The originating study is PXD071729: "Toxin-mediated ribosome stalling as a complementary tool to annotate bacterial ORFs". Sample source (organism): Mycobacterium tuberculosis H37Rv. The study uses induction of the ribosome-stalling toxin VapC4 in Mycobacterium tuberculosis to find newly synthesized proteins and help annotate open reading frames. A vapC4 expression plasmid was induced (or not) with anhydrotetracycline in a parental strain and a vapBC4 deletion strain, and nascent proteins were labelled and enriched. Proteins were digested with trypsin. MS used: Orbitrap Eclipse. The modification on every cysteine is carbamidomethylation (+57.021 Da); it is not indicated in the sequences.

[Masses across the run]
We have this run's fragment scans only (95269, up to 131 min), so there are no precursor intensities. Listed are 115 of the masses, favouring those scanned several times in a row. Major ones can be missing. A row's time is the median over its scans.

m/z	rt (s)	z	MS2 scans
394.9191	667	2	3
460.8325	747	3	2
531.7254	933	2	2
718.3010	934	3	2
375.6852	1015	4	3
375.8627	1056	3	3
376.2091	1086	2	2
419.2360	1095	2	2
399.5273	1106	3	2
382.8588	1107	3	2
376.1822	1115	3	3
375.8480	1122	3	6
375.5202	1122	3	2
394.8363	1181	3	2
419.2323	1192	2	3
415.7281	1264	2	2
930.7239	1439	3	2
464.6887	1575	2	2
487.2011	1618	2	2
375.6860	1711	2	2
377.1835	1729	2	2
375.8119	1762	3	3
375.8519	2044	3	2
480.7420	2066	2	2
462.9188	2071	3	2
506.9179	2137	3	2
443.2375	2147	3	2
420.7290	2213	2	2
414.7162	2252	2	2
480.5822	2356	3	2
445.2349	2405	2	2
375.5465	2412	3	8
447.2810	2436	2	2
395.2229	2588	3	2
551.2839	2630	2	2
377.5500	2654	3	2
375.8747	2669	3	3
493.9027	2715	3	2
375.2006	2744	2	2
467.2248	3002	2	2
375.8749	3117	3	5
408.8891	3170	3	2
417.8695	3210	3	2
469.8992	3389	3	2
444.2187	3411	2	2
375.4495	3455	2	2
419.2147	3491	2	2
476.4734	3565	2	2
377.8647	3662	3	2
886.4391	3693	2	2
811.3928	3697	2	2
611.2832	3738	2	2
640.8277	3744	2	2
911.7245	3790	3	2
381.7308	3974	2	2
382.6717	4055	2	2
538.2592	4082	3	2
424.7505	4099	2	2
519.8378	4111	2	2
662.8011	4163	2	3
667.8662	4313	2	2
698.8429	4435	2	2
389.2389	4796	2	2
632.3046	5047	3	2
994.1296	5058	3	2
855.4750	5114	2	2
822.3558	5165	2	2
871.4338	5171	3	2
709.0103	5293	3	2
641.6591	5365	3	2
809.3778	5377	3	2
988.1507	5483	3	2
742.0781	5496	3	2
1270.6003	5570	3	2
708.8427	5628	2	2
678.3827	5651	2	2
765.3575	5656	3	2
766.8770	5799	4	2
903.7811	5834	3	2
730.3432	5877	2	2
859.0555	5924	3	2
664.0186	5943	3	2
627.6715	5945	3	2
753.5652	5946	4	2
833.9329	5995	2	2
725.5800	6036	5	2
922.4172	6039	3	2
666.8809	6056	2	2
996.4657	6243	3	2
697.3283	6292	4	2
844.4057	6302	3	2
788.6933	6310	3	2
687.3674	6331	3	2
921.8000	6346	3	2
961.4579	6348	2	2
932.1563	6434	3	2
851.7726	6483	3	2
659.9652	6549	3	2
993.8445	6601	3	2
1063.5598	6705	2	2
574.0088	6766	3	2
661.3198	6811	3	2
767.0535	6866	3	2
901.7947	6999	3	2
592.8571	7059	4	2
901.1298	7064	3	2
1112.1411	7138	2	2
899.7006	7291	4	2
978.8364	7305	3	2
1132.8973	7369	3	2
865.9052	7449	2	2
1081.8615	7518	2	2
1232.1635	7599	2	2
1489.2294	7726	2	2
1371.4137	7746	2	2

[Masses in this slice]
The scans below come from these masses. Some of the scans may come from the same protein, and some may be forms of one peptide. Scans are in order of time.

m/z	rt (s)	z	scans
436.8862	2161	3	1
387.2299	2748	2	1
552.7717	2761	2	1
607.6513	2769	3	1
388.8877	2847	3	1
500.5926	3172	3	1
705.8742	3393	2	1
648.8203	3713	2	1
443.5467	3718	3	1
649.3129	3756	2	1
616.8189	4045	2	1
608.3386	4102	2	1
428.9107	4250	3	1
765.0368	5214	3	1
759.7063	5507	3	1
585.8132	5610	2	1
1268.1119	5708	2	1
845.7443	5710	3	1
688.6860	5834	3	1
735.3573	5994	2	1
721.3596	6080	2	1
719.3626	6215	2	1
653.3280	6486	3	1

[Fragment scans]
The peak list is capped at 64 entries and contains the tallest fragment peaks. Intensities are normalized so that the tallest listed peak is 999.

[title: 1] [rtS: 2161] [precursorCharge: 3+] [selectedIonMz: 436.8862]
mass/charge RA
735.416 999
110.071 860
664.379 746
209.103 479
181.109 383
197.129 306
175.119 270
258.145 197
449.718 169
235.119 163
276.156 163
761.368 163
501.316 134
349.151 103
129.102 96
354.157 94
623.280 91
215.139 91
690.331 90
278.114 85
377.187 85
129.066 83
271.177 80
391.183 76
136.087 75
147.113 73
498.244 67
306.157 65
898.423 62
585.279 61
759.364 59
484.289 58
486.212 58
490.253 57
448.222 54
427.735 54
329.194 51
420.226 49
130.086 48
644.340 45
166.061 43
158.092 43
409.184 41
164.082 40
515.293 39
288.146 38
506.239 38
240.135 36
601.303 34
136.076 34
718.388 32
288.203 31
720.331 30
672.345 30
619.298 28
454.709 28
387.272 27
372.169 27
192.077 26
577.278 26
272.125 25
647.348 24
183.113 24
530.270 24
Fragment matches: 147.113 = y1 +K, 276.156 = y2 +E, 391.183 = y3 +D, 490.253 = y4 +V, 619.298 = y5 +E, 690.331 = y6 +A, 761.368 = y7 +A, 898.423 = y8 +H, 449.718 = y8^2, 498.244 = y9^2 +P, 129.102 = y1-H2O, 130.086 = y1-NH3, 258.145 = y2-H2O, 530.270 = b5-H2O, 672.345 = b7-H2O, 215.139 = a2, 272.125 = int AAE, 306.157 = int APH, 409.184 = int HAAE, 506.239 = int PHAAE, 110.071 = H immonium
Plausible peptides:
1. EIAPHAAEVDEK	high
Probable second peptide in the scan: LDESVPGR, charge 2, m/z 436.73; its peaks: 175.119 = y1, 329.194 = y3, 515.293 = y5, 644.340 = y6, 759.364 = y7

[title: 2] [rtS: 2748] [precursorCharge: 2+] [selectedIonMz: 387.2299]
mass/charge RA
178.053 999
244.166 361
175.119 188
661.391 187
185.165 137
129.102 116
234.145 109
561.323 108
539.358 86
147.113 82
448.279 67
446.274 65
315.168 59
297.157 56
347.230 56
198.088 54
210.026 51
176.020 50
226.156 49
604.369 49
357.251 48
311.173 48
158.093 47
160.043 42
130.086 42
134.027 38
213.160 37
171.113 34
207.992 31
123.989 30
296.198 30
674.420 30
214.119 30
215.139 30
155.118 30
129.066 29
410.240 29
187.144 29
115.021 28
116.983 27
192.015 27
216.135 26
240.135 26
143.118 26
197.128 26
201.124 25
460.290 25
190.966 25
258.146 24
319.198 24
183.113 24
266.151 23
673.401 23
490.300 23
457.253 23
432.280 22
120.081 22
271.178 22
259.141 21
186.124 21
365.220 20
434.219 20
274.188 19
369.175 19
Fragment matches: 175.119 = y1 +R, 446.274 = y4 +LGT, 213.160 = b2 +LV, 158.093 = y1-NH3, 259.141 = y2-NH3, 185.165 = a2
Plausible peptides:
1. LVDLGTR	medium
Probable second peptide in the scan: LGGVTLSK, charge 2, m/z 387.74; its peaks: 147.113 = y1, 171.113 = b2, 234.145 = y2, 347.230 = y3, 448.279 = y4, 604.369 = y6, 661.391 = y7

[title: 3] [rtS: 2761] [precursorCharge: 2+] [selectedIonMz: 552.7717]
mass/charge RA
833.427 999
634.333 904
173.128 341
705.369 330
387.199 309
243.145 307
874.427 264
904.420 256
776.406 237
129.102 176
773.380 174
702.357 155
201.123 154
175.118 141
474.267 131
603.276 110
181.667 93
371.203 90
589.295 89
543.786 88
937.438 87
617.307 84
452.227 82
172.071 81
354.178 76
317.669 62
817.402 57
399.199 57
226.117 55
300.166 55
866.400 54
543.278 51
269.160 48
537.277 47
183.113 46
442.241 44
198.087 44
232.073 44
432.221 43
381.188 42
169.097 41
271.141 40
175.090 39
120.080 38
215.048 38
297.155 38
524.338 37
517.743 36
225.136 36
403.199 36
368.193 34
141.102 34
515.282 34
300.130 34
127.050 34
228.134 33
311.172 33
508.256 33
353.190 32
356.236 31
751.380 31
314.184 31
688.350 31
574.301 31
Fragment matches: 175.118 = y1 +R, 387.199 = y3 +PD, 603.276 = y5 +TD, 773.380 = y7 +AV, 904.420 = y8 +M, 201.123 = b2 +TV, 403.199 = b4 +MA, 183.113 = b2-H2O, 173.128 = a2
Plausible peptides:
1. TVMAVTDPDR	high

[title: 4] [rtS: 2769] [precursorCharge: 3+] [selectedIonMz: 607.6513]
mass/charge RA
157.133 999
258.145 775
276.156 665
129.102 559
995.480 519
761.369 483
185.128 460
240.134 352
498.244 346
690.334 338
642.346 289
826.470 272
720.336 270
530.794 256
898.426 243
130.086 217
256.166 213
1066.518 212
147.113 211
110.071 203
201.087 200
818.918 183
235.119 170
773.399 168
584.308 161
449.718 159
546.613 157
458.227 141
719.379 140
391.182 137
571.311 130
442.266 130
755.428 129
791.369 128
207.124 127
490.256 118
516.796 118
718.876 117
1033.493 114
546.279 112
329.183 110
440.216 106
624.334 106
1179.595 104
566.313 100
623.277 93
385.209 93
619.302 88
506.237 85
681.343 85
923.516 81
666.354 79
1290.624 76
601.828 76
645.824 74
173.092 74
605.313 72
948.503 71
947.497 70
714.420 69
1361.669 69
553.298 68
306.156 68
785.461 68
Compared with scan 1, this peptide measures about 512.30 Da heavier. The peaks in common include scan 1's y2, y3, y4, y6, y7, y8, y8^2 and y9^2.
Fragment matches: 147.113 = y1 +K, 276.156 = y2 +E, 391.182 = y3 +D, 490.256 = y4 +V, 690.334 = y6 +AE, 761.369 = y7 +A, 898.426 = y8 +H, 449.718 = y8^2, 995.480 = y9 +P, 498.244 = y9^2, 1066.518 = y10 +A, 1179.595 = y11 +I, 718.876 = y13^2 +KE, 818.918 = y15^2 +AE, 546.279 = y15^3, 185.128 = b2 +AL, 256.166 = b3 +A, 385.209 = b4 +E, 642.346 = b6 +KE, 755.428 = b7 +I, 826.470 = b8 +A, 923.516 = b9 +P, 530.794 = b10^2 +H, 566.313 = b11^2 +A, 601.828 = b12^2 +A, 666.354 = b13^2 +E, 773.399 = b15^2 +VD, 129.102 = y1-H2O, 130.086 = y1-NH3, 258.145 = y2-H2O, 1290.624 = y12-H2O, 645.824 = y12-H2O^2, 624.334 = b6-H2O, 157.133 = a2, 173.092 = int AE-CO, 201.087 = int AE, 207.124 = int PH-CO, 235.119 = int PH, 306.156 = int APH, 329.183 = int AEK, 442.266 = int LAEK, 458.227 = int AEKE, 506.237 = int PHAAE, 110.071 = H immonium, 546.613 = y15^3 M+1, 719.379 = y13^2 M+1
Plausible peptides:
1. ALAEKEIAPHAAEVDEK	high

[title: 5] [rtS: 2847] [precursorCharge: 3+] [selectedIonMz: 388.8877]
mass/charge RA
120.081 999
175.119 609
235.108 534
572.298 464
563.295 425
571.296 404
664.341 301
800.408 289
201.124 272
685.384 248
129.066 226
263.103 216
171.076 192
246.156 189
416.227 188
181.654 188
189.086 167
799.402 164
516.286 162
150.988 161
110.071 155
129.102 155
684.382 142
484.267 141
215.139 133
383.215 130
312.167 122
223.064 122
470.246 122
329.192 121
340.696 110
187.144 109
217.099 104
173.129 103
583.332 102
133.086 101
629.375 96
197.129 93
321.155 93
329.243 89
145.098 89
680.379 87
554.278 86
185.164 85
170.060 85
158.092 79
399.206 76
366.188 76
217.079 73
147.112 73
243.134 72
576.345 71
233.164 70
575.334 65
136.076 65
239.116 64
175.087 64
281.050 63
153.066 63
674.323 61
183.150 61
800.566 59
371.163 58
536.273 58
Fragment matches: 175.119 = y1 +R, 399.206 = y3 +HS, 470.246 = y4 +A, 583.332 = y5 +I, 680.379 = y6 +P, 340.696 = y6^2, 129.066 = b2 +AG, 158.092 = y1-NH3, 383.215 = p-NH3^3, 110.071 = H immonium
Plausible peptides:
1. AGVLGSPIAHSR	high

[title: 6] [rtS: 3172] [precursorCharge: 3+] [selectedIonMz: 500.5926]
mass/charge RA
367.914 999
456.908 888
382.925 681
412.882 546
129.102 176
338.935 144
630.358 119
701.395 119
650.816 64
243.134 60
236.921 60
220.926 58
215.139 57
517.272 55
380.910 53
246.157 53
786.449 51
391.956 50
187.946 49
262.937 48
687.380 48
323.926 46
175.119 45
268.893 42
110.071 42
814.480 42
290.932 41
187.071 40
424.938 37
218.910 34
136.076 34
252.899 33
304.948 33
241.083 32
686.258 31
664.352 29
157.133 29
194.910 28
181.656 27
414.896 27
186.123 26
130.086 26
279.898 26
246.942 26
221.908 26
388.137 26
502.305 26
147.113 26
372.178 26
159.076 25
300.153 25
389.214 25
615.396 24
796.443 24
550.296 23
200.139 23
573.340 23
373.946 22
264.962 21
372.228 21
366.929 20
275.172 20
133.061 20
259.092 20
Fragment matches: 147.113 = y1 +K, 275.172 = y3 +GA, 389.214 = y4 +N, 502.305 = y5 +L, 650.816 = y12^2, 200.139 = b2 +AK, 129.102 = y1-H2O, 130.086 = y1-NH3, 110.071 = H immonium
Plausible peptides:
1. AKADGDHW(kyn)ILNGAK	very low

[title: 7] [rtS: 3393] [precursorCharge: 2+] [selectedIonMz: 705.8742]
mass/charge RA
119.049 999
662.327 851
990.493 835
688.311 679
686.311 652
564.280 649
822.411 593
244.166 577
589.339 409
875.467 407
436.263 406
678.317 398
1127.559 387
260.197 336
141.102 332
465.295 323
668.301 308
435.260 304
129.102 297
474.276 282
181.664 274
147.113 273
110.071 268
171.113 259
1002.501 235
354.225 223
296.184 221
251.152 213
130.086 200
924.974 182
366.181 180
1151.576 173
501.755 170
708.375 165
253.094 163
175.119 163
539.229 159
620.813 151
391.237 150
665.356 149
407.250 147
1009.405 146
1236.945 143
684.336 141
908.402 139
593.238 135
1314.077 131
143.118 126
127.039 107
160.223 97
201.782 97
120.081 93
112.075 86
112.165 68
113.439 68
Fragment matches: 147.113 = y1 +K, 260.197 = y2 +L, 391.237 = y3 +M, 589.339 = y5 +PT, 875.467 = y8 +TAN, 990.493 = y9 +D, 1127.559 = y10 +H, 564.280 = y10^2, 171.113 = b2 +AV, 708.375 = b7, 822.411 = b8 +N, 129.102 = y1-H2O, 130.086 = y1-NH3, 474.276 = y4-H2O, 1002.501 = b10-H2O, 501.755 = b10-H2O^2, 143.118 = a2, 110.071 = H immonium
Plausible peptides:
1. AVLHDTANPTMLK	high

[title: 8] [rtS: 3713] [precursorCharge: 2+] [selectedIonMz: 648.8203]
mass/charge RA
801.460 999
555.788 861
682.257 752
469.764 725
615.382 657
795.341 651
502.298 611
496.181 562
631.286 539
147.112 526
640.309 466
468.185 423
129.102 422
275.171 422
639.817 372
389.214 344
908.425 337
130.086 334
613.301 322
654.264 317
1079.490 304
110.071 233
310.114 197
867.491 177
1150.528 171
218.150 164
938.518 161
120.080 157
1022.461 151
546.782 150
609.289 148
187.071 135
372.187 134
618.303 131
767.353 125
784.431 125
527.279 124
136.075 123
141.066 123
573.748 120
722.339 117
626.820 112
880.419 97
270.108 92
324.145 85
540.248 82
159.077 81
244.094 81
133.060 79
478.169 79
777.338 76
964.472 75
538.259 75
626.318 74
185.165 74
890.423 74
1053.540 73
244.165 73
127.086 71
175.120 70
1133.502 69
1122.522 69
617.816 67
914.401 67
Fragment matches: 147.112 = y1 +K, 218.150 = y2 +A, 275.171 = y3 +G, 389.214 = y4 +N, 502.298 = y5 +L, 615.382 = y6 +I, 801.460 = y7 +W, 938.518 = y8 +H, 469.764 = y8^2, 1053.540 = y9 +D, 527.279 = y9^2, 555.788 = y10^2 +G, 613.301 = y11^2 +D, 187.071 = b2 +AD, 244.094 = b3 +G, 496.181 = b5 +DH, 682.257 = b6 +W, 795.341 = b7 +I, 908.425 = b8 +L, 1022.461 = b9 +N, 1079.490 = b10 +G, 540.248 = b10^2, 1150.528 = b11 +A, 129.102 = y1-H2O, 130.086 = y1-NH3, 372.187 = y4-NH3, 784.431 = y7-NH3, 546.782 = y10-H2O^2, 478.169 = b5-H2O, 777.338 = b7-H2O, 890.423 = b8-H2O, 1133.502 = b11-NH3, 159.077 = a2, 468.185 = a5, 654.264 = a6, 639.817 = p-H2O^2, 640.309 = p-NH3^2, 310.114 = int GDH, 324.145 = int HW, 110.071 = H immonium
Plausible peptides:
1. ADGDHWILNGAK	high

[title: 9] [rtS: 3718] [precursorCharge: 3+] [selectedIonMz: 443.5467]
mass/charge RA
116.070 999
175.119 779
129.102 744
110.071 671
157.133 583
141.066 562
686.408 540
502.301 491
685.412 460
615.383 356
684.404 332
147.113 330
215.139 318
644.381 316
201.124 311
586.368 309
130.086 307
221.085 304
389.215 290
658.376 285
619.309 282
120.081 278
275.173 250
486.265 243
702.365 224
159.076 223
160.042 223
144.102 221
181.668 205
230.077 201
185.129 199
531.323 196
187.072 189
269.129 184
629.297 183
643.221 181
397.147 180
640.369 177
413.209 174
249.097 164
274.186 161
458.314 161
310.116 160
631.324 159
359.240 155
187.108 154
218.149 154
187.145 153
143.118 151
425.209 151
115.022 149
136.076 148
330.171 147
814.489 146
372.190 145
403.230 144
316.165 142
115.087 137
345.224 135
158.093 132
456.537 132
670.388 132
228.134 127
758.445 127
Relative to scan 8, the neutral mass is about 31.99 Da heavier. Shared peaks include that scan's b2, y1, y2, y3, y4, y5 and y6. Moved by the same mass, divided by the ion's charge: scan 8's y11^2 to 629.297.
Fragment matches: 147.113 = y1 +K, 218.149 = y2 +A, 275.173 = y3 +G, 389.215 = y4 +N, 502.301 = y5 +L, 615.383 = y6 +I, 629.297 = y11^2, 187.072 = b2 +AD, 129.102 = y1-H2O, 130.086 = y1-NH3, 201.124 = y2-NH3, 372.190 = y4-NH3, 159.076 = a2, 310.116 = int GDH, 110.071 = H immonium
Plausible peptides:
1. ADGDHW(diox)ILNGAK	fairly high

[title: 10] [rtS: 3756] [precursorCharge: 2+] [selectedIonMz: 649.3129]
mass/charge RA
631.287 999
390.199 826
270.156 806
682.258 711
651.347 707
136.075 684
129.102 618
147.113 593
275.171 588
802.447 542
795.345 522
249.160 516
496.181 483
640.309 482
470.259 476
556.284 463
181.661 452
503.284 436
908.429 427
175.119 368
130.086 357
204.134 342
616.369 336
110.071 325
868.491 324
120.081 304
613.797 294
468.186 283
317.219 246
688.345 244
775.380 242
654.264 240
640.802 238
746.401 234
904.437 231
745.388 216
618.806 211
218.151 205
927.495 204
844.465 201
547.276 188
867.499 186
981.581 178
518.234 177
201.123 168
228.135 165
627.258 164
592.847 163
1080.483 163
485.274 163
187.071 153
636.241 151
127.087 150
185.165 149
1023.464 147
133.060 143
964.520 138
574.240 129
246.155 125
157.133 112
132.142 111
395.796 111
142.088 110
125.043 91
Relative to scan 8, the neutral mass is about 0.99 Da heavier. Shared peaks include scan 8's b2, b5, b6, b7, b8, y1, y2 and y3. Shifted by that mass: that scan's b9 to 1023.464, b10 to 1080.483, y4 to 390.199, y5 to 503.284, y6 to 616.369.
Fragment matches: 147.113 = y1 +K, 218.151 = y2 +A, 275.171 = y3 +G, 390.199 = y4 +N(deam), 503.284 = y5 +L, 616.369 = y6 +I, 802.447 = y7 +W, 470.259 = y8^2 +H, 556.284 = y10^2 +GD, 613.797 = y11^2 +D, 187.071 = b2 +AD, 496.181 = b5 +GDH, 682.258 = b6 +W, 795.345 = b7 +I, 908.429 = b8 +L, 1023.464 = b9 +N(deam), 1080.483 = b10 +G, 129.102 = y1-H2O, 130.086 = y1-NH3, 201.123 = y2-NH3, 547.276 = y10-H2O^2, 468.186 = a5, 654.264 = a6, 640.309 = p-H2O^2, 640.802 = p-NH3^2, 110.071 = H immonium
Plausible peptides:
1. ADGDHWILN(deam)GAK	high

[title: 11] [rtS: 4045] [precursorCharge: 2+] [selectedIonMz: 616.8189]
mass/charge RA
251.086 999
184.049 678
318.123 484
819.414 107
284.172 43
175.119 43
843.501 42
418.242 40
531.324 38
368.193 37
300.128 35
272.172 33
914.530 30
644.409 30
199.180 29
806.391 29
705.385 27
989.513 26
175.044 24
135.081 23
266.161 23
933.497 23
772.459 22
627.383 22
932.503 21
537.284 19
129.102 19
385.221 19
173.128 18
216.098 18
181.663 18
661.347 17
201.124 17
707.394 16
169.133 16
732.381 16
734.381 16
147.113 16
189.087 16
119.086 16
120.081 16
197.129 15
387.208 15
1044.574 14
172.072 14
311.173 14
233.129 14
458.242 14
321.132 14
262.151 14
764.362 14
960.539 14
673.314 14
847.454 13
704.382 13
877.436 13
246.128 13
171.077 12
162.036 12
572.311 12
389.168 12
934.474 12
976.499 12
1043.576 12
Fragment matches: 147.113 = y1 +K, 284.172 = y2 +H, 661.347 = y5 +FMV, 732.381 = y6 +A, 819.414 = y7 +S, 932.503 = y8 +I, 989.513 = y9 +G, 300.128 = b4, 129.102 = y1-H2O, 266.161 = y2-H2O, 458.242 = y8-NH3^2, 120.081 = F immonium
Plausible peptides:
1. GANGISAFMVHK at M+1	fairly high

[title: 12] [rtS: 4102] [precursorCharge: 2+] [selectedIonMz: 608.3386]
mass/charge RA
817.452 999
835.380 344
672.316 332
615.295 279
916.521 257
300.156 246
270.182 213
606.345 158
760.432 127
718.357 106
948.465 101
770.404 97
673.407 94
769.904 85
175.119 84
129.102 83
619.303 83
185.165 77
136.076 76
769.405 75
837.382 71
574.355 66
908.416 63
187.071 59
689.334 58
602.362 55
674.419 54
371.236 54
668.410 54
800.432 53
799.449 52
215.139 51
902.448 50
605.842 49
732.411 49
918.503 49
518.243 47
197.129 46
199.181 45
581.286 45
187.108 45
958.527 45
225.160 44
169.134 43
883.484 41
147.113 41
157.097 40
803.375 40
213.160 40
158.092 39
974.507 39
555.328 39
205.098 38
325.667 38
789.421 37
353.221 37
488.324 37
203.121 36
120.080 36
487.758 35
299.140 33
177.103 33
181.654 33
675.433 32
Fragment matches: 175.119 = y1 +R, 488.324 = y4 +TLV, 602.362 = y5 +N, 760.432 = y7 +SA, 817.452 = y8 +G, 916.521 = y9 +V, 187.071 = b2 +AD, 300.156 = b3 +L, 158.092 = y1-NH3, 799.449 = y8-H2O, 800.432 = y8-NH3
Plausible peptides:
1. ADLVGSANTLVR	high
Probable second peptide in the scan: GVLLYGPPGCGK, charge 2, m/z 609.32; its peaks: 147.113 = y1, 157.097 = b2, 270.182 = b3, 518.243 = y5, 615.295 = y6, 672.316 = y7, 835.380 = y8, 948.465 = y9

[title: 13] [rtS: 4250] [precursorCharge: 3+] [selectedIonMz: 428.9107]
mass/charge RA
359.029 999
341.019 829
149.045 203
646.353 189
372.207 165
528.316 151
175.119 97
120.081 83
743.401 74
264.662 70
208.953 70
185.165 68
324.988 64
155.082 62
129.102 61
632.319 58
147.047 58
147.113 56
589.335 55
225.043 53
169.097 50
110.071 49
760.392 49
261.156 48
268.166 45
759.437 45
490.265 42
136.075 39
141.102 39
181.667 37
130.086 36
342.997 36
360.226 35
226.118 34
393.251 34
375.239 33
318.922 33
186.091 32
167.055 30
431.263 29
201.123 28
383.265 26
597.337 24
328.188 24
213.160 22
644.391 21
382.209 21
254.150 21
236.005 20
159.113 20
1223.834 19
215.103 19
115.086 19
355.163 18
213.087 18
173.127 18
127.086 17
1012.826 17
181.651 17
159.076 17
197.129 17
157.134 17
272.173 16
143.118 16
Fragment matches: 147.113 = y1 +K, 261.156 = y2 +N, 360.226 = y3 +V, 431.263 = y4 +A, 528.316 = y5 +P, 264.662 = y5^2, 215.103 = b2 +VD, 129.102 = y1-H2O, 130.086 = y1-NH3, 355.163 = b4-H2O
Plausible peptides:
1. VDASASLIPAVNK	fairly high

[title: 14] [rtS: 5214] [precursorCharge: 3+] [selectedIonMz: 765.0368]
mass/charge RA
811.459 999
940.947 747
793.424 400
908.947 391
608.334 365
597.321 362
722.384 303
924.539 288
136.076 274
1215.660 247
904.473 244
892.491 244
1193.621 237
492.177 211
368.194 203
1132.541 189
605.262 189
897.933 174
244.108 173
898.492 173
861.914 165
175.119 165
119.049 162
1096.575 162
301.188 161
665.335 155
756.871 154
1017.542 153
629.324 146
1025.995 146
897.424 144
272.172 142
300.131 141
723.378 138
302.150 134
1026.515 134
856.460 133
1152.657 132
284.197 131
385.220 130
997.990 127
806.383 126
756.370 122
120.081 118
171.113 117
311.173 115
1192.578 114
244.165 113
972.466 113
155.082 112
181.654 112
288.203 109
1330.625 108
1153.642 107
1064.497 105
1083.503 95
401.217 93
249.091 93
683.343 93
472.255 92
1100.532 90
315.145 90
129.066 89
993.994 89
Fragment matches: 244.165 = y2 +PK, 301.188 = y3 +G, 1064.497 = y10, 1192.578 = y11 +K, 665.335 = y12^2 +H, 861.914 = y15^2 +FM(ox)V, 897.424 = y16^2 +A, 940.947 = y17^2 +S, 1025.995 = y19^2 +GI, 129.066 = b2 +GA, 300.131 = b4 +NG, 908.947 = y17-CH4SO^2, 1083.503 = b11-H2O, 120.081 = F immonium, 897.933 = y16^2 M+1
Plausible peptides:
1. GANGISAFM(ox)VHKDDEGFTVGPK	high

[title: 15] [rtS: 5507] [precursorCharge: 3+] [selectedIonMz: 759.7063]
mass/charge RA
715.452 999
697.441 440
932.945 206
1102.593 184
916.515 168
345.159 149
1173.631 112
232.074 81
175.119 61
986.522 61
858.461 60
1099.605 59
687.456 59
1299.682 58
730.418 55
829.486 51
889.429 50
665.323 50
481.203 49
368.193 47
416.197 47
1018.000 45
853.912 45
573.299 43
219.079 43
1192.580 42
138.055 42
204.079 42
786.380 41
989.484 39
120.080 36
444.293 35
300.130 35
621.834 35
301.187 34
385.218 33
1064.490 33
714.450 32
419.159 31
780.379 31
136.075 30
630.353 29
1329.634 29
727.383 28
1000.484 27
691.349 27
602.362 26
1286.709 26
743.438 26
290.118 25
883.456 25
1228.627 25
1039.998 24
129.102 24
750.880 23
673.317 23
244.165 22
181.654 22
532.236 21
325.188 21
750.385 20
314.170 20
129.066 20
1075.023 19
Against scan 14, the neutral mass is about 15.99 Da lighter. Shared peaks include scan 14's b2, b4, y2, y3, y10, y11 and y12^2. Moved by the same mass, divided by the ion's charge: scan 14's y15^2 to 853.912, y16^2 to 889.429, y17^2 to 932.945, y19^2 to 1018.000.
Fragment matches: 244.165 = y2 +PK, 301.187 = y3 +G, 1064.490 = y10, 1192.580 = y11 +K, 1329.634 = y12 +H, 665.323 = y12^2, 780.379 = y14^2 +MV, 853.912 = y15^2 +F, 889.429 = y16^2 +A, 932.945 = y17^2 +S, 989.484 = y18^2 +I, 1018.000 = y19^2 +G, 1075.023 = y20^2 +N, 129.066 = b2 +GA, 300.130 = b4 +NG, 129.102 = y1-H2O, 630.353 = y6-H2O, 120.080 = F immonium
Plausible peptides:
1. GANGISAFMVHKDDEGFTVGPK	high

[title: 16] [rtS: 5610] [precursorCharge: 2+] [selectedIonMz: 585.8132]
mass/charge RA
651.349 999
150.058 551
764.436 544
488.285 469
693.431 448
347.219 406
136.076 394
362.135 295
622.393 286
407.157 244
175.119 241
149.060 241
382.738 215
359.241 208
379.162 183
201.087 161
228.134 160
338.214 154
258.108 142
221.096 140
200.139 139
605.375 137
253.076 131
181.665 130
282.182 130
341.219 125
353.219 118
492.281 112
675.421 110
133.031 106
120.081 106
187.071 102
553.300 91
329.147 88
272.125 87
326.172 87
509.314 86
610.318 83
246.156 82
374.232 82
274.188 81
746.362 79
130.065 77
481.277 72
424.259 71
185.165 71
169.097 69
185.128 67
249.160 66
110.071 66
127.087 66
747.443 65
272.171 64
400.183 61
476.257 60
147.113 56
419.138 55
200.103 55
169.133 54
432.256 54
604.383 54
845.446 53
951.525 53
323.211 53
Fragment matches: 150.058 = y1 +M, 221.096 = y2 +A, 407.157 = y4 +EG, 228.134 = b2 +QV, 341.219 = b3 +L, 509.314 = b5 +PA, 622.393 = b6 +L, 693.431 = b7 +A, 323.211 = b3-H2O, 492.281 = b5-NH3, 604.383 = b6-H2O, 675.421 = b7-H2O, 747.443 = b8-NH3, 200.139 = a2, 258.108 = int AEG, 272.125 = int AAE, 282.182 = int LPA, 329.147 = int AAEG, 353.219 = int PALA, 424.259 = int PALAA, 553.300 = int PALAAE
Plausible peptides:
1. QVLPALAAEGAM	high

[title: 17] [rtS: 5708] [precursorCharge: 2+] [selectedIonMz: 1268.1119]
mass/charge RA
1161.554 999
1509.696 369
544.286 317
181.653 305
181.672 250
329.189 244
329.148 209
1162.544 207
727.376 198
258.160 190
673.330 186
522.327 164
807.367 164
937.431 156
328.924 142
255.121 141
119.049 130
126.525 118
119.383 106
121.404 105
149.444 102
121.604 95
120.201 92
Fragment matches: 329.189 = y3 +PGR, 544.286 = y6 +SGA, 673.330 = y7 +E, 1161.554 = y11, 1509.696 = y14 +GYQ, 727.376 = b6, 258.160 = a2, 329.148 = int AEQ
Plausible peptides:
1. WVAEQLAEVGYQPEYVESGAPGR	fairly high

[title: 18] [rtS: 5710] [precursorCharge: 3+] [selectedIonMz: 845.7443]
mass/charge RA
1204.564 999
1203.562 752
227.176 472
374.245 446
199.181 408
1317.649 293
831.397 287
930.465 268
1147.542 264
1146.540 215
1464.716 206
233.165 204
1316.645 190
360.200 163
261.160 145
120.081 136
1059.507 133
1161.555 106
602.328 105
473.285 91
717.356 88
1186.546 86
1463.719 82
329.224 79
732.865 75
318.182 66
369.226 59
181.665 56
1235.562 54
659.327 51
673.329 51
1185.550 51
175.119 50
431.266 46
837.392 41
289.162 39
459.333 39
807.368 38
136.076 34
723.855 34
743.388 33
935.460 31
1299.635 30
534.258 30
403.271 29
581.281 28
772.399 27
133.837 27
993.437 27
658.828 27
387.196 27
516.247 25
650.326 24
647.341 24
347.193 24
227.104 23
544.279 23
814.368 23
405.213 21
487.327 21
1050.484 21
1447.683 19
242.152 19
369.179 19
The same neutral mass as scan 17, at another charge and at about the same time. The peaks in common include that scan's y6, y7 and y11.
Fragment matches: 175.119 = y1 +R, 544.279 = y6, 673.329 = y7 +E, 772.399 = y8 +V, 935.460 = y9 +Y, 1161.555 = y11 +PE, 581.281 = y11^2, 136.076 = Y immonium
Plausible peptides:
1. WVAEQLAEVGYQPEYVESGAPGR	fairly high
Probable second peptide in the scan: IIFLGSEVNDEIANR, charge 2, m/z 845.44; its peaks: 227.176 = b2, 289.162 = y2, 360.200 = y3, 374.245 = b3, 473.285 = y4, 487.327 = b4, 602.328 = y5, 717.356 = y6, 831.397 = y7, 930.465 = y8, 1059.507 = y9, 1146.540 = y10, 1203.562 = y11, 1316.645 = y12, 1463.719 = y13

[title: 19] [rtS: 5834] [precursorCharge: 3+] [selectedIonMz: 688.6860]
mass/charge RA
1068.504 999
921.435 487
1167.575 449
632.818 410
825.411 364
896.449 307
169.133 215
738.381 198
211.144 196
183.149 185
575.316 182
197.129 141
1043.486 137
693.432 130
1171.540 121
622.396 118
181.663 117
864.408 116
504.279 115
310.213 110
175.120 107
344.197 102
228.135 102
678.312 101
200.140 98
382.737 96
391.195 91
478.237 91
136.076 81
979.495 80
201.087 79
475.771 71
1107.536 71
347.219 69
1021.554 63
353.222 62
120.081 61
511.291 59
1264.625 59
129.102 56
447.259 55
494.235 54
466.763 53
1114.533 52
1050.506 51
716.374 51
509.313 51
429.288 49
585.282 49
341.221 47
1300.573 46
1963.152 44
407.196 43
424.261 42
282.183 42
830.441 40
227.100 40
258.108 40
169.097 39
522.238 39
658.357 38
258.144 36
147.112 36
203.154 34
Relative to scan 16, this peptide measures about 893.42 Da heavier. Shared peaks include scan 16's b2, b3, b5, b6 and b7. Moved by the same mass: that scan's y1 to 1043.486 (y9 here), y2 to 1114.533 (y10 here), y4 to 1300.573 (y12 here).
Fragment matches: 175.120 = y1 +R, 391.195 = y3 +SE, 504.279 = y4 +L, 575.316 = y5 +A, 738.381 = y6 +Y, 825.411 = y7 +S, 896.449 = y8 +A, 1043.486 = y9 +M(ox), 1114.533 = y10 +A, 1171.540 = y11 +G, 1300.573 = y12 +E, 228.135 = b2 +QV, 341.221 = b3 +L, 509.313 = b5 +PA, 622.396 = b6 +L, 693.432 = b7 +A, 200.140 = a2, 258.108 = int AEG, 282.183 = int LPA, 353.222 = int PALA, 136.076 = Y immonium
Plausible peptides:
1. QVLPALAAEGAM(ox)ASYALSER	high
Probable second peptide in the scan: LPVFGSVAEAMEK, charge 2, m/z 689.36; its peaks: 147.112 = y1, 211.144 = b2, 310.213 = b3, 407.196 = y3, 478.237 = y4, 678.312 = y6, 921.435 = y9, 1068.504 = y10, 1167.575 = y11, 1264.625 = y12

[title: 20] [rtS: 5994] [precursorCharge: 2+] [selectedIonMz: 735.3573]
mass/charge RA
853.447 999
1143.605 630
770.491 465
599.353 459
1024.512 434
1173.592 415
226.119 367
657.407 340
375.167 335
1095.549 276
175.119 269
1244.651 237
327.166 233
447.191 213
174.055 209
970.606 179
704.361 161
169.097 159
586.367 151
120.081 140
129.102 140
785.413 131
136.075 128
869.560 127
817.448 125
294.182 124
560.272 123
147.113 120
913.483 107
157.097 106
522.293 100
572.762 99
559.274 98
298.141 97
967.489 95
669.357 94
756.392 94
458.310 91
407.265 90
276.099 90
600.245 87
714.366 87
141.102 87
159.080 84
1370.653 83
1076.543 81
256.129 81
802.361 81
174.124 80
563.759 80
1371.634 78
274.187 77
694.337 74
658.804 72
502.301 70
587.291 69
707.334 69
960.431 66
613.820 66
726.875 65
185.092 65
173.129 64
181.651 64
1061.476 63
Fragment matches: 147.113 = y1 +K, 294.182 = y2 +F, 407.265 = y3 +L, 522.293 = y4 +D, 669.357 = y5 +F, 756.392 = y6 +S, 853.447 = y7 +P, 967.489 = y8 +N, 1024.512 = y9 +G, 1095.549 = y10 +A, 157.097 = b2 +VG, 375.167 = b3 +W(diox), 600.245 = b6-NH3, 129.102 = a2, 447.191 = int PSFD, 560.272 = int PSFDL, 120.081 = F immonium
Plausible peptides:
1. VGW(diox)AGNPSFDLFK	fairly high

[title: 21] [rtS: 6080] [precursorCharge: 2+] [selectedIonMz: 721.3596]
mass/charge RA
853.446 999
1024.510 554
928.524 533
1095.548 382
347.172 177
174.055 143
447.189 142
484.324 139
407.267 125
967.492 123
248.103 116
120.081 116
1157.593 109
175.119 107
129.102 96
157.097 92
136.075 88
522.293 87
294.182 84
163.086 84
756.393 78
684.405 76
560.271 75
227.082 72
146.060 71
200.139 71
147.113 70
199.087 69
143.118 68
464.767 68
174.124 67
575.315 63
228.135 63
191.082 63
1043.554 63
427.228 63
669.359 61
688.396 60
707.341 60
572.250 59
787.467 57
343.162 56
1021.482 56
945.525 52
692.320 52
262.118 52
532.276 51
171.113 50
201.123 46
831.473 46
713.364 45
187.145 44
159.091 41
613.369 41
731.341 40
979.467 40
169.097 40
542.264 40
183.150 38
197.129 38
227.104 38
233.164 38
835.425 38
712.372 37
Relative to scan 20, this peptide measures about 28.00 Da lighter. Shared peaks include that scan's y3, y4, y5, y6, y7, y8, y9 and y10. Shifted by that mass: scan 20's b3 to 347.172.
Fragment matches: 147.113 = y1 +K, 294.182 = y2 +F, 407.267 = y3 +L, 522.293 = y4 +D, 669.359 = y5 +F, 756.393 = y6 +S, 853.446 = y7 +P, 427.228 = y7^2, 967.492 = y8 +N, 1024.510 = y9 +G, 1095.548 = y10 +A, 157.097 = b2 +VG, 347.172 = b3 +W(kyn), 572.250 = b6-NH3, 129.102 = a2, 248.103 = int GW(kyn), 262.118 = int W(kyn)A, 447.189 = int PSFD, 560.271 = int PSFDL, 707.341 = int PSFDLF, 120.081 = F immonium, 159.091 = W immonium
Plausible peptides:
1. VGW(kyn)AGNPSFDLFK	fairly high

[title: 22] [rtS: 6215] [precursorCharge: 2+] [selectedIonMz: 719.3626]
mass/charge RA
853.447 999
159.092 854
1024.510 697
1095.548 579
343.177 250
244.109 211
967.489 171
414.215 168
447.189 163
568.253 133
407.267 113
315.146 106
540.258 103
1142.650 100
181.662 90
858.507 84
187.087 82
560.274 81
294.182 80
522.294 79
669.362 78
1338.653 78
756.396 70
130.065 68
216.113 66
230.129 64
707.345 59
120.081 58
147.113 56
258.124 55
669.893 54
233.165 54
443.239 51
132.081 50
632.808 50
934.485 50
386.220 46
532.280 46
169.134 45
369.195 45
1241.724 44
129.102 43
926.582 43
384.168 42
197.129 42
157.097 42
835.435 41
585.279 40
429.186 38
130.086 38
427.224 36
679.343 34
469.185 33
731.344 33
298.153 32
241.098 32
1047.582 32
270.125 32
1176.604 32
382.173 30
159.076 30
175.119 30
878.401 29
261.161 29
Against scan 21, this peptide measures about 3.99 Da lighter. Recurring here: scan 21's y4, y5, y6, y7, y7^2, y8, y9 and y10. Moved by the same mass: that scan's b3 to 343.177.
Fragment matches: 147.113 = y1 +K, 294.182 = y2 +F, 407.267 = y3 +L, 522.294 = y4 +D, 669.362 = y5 +F, 756.396 = y6 +S, 853.447 = y7 +P, 427.224 = y7^2, 967.489 = y8 +N, 1024.510 = y9 +G, 1095.548 = y10 +A, 1338.653 = y12 +GW, 157.097 = b2 +VG, 343.177 = b3 +W, 414.215 = b4 +A, 585.279 = b6 +GN, 130.086 = y1-NH3, 835.435 = y7-H2O, 632.808 = y11-NH3^2, 568.253 = b6-NH3, 129.102 = a2, 386.220 = a4, 216.113 = int GW-CO, 230.129 = int WA-CO, 233.165 = int LF-CO, 244.109 = int GW, 258.124 = int WA, 261.161 = int LF, 315.146 = int GWA, 429.186 = int WAGN, 447.189 = int PSFD, 560.274 = int PSFDL, 707.345 = int PSFDLF, 120.081 = F immonium, 159.092 = W immonium
Plausible peptides:
1. VGWAGNPSFDLFK	high

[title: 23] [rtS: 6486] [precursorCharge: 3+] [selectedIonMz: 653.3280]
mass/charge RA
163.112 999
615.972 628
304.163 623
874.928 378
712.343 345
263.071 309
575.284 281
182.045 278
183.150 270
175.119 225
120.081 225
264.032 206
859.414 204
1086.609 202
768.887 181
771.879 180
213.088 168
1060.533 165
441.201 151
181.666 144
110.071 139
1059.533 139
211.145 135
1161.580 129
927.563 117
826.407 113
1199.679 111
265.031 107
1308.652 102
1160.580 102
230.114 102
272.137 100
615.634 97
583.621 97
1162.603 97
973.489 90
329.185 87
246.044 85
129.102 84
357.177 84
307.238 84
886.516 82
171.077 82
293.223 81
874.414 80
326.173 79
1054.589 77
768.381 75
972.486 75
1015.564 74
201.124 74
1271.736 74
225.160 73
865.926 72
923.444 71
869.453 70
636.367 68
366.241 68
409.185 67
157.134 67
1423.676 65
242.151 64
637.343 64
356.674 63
Fragment matches: 175.119 = y1 +R, 304.163 = y2 +E, 575.284 = y5 +GVD, 712.343 = y6 +H, 356.674 = y6^2, 859.414 = y7 +F, 972.486 = y8 +L, 1059.533 = y9 +S, 1160.580 = y10 +T, 768.381 = y13^2 +LDF, 874.414 = y15^2 +PD, 615.634 = y16^3 +P, 211.145 = b2 +LP, 865.926 = y15-NH3^2, 183.150 = a2, 326.173 = int PDL, 409.185 = int HGVD, 441.201 = int PDLD, 110.071 = H immonium, 120.081 = F immonium, 973.489 = y8 M+1, 1060.533 = y9 M+1, 1161.580 = y10 M+1
Plausible peptides:
1. LPPDLDFTSLFHGVDER	high

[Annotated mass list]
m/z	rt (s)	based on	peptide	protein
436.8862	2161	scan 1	EIAPHAAEVDEK	fadE25
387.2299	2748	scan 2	LVDLGTR (uncertain)	aroE, if the peptide is right
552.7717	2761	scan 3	TVMAVTDPDR	fadE25
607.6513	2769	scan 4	ALAEKEIAPHAAEVDEK	fadE25
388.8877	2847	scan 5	AGVLGSPIAHSR	aroE
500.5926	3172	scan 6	AKADGDHW(kyn)ILNGAK (only a guess)	fadE25, if the peptide is right
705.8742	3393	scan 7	AVLHDTANPTMLK	dapE2
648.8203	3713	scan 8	ADGDHWILNGAK	fadE25
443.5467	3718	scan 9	ADGDHW(diox)ILNGAK	fadE25
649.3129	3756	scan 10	ADGDHWILN(deam)GAK	fadE25
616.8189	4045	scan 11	GANGISAFMVHK at M+1	fadE25
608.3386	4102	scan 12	ADLVGSANTLVR	aroE
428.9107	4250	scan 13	VDASASLIPAVNK	fadE25
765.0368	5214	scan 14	GANGISAFM(ox)VHKDDEGFTVGPK	fadE25
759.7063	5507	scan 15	GANGISAFMVHKDDEGFTVGPK	fadE25
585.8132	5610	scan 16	QVLPALAAEGAM	fadE25
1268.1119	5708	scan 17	WVAEQLAEVGYQPEYVESGAPGR	dapE2
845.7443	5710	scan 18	WVAEQLAEVGYQPEYVESGAPGR	dapE2
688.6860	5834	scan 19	QVLPALAAEGAM(ox)ASYALSER	fadE25
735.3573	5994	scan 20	VGW(diox)AGNPSFDLFK	fadE25
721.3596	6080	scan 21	VGW(kyn)AGNPSFDLFK	fadE25
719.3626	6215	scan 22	VGWAGNPSFDLFK	fadE25
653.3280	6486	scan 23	LPPDLDFTSLFHGVDER	dapE2

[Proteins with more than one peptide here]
- Scans 1, 3, 4, 8, 9, 10, 11, 13, 14, 15, 16, 19, 20, 21 and 22: 10 peptides of Probable acyl-CoA dehydrogenase FadE25 (fadE25, P9WQG1). These scans cover residues 2-14, 28-44, 89-101, 118-137, 152-163 and 176-207 of its 389 residues. Scan 6 may belong here too.
- Scans 5 and 12: 2 peptides of Probable shikimate 5-dehydrogenase AroE (5-dehydroshikimate reductase) (aroE, I6Y120). These scans cover residues 8-19 and 83-94 of its 269 residues. Scan 2 may belong here too.
- Scans 7, 17, 18 and 23: 3 peptides of Conserved protein (dapE2, L7N684). These scans cover residues 45-67, 295-307 and 412-428 of its 448 residues.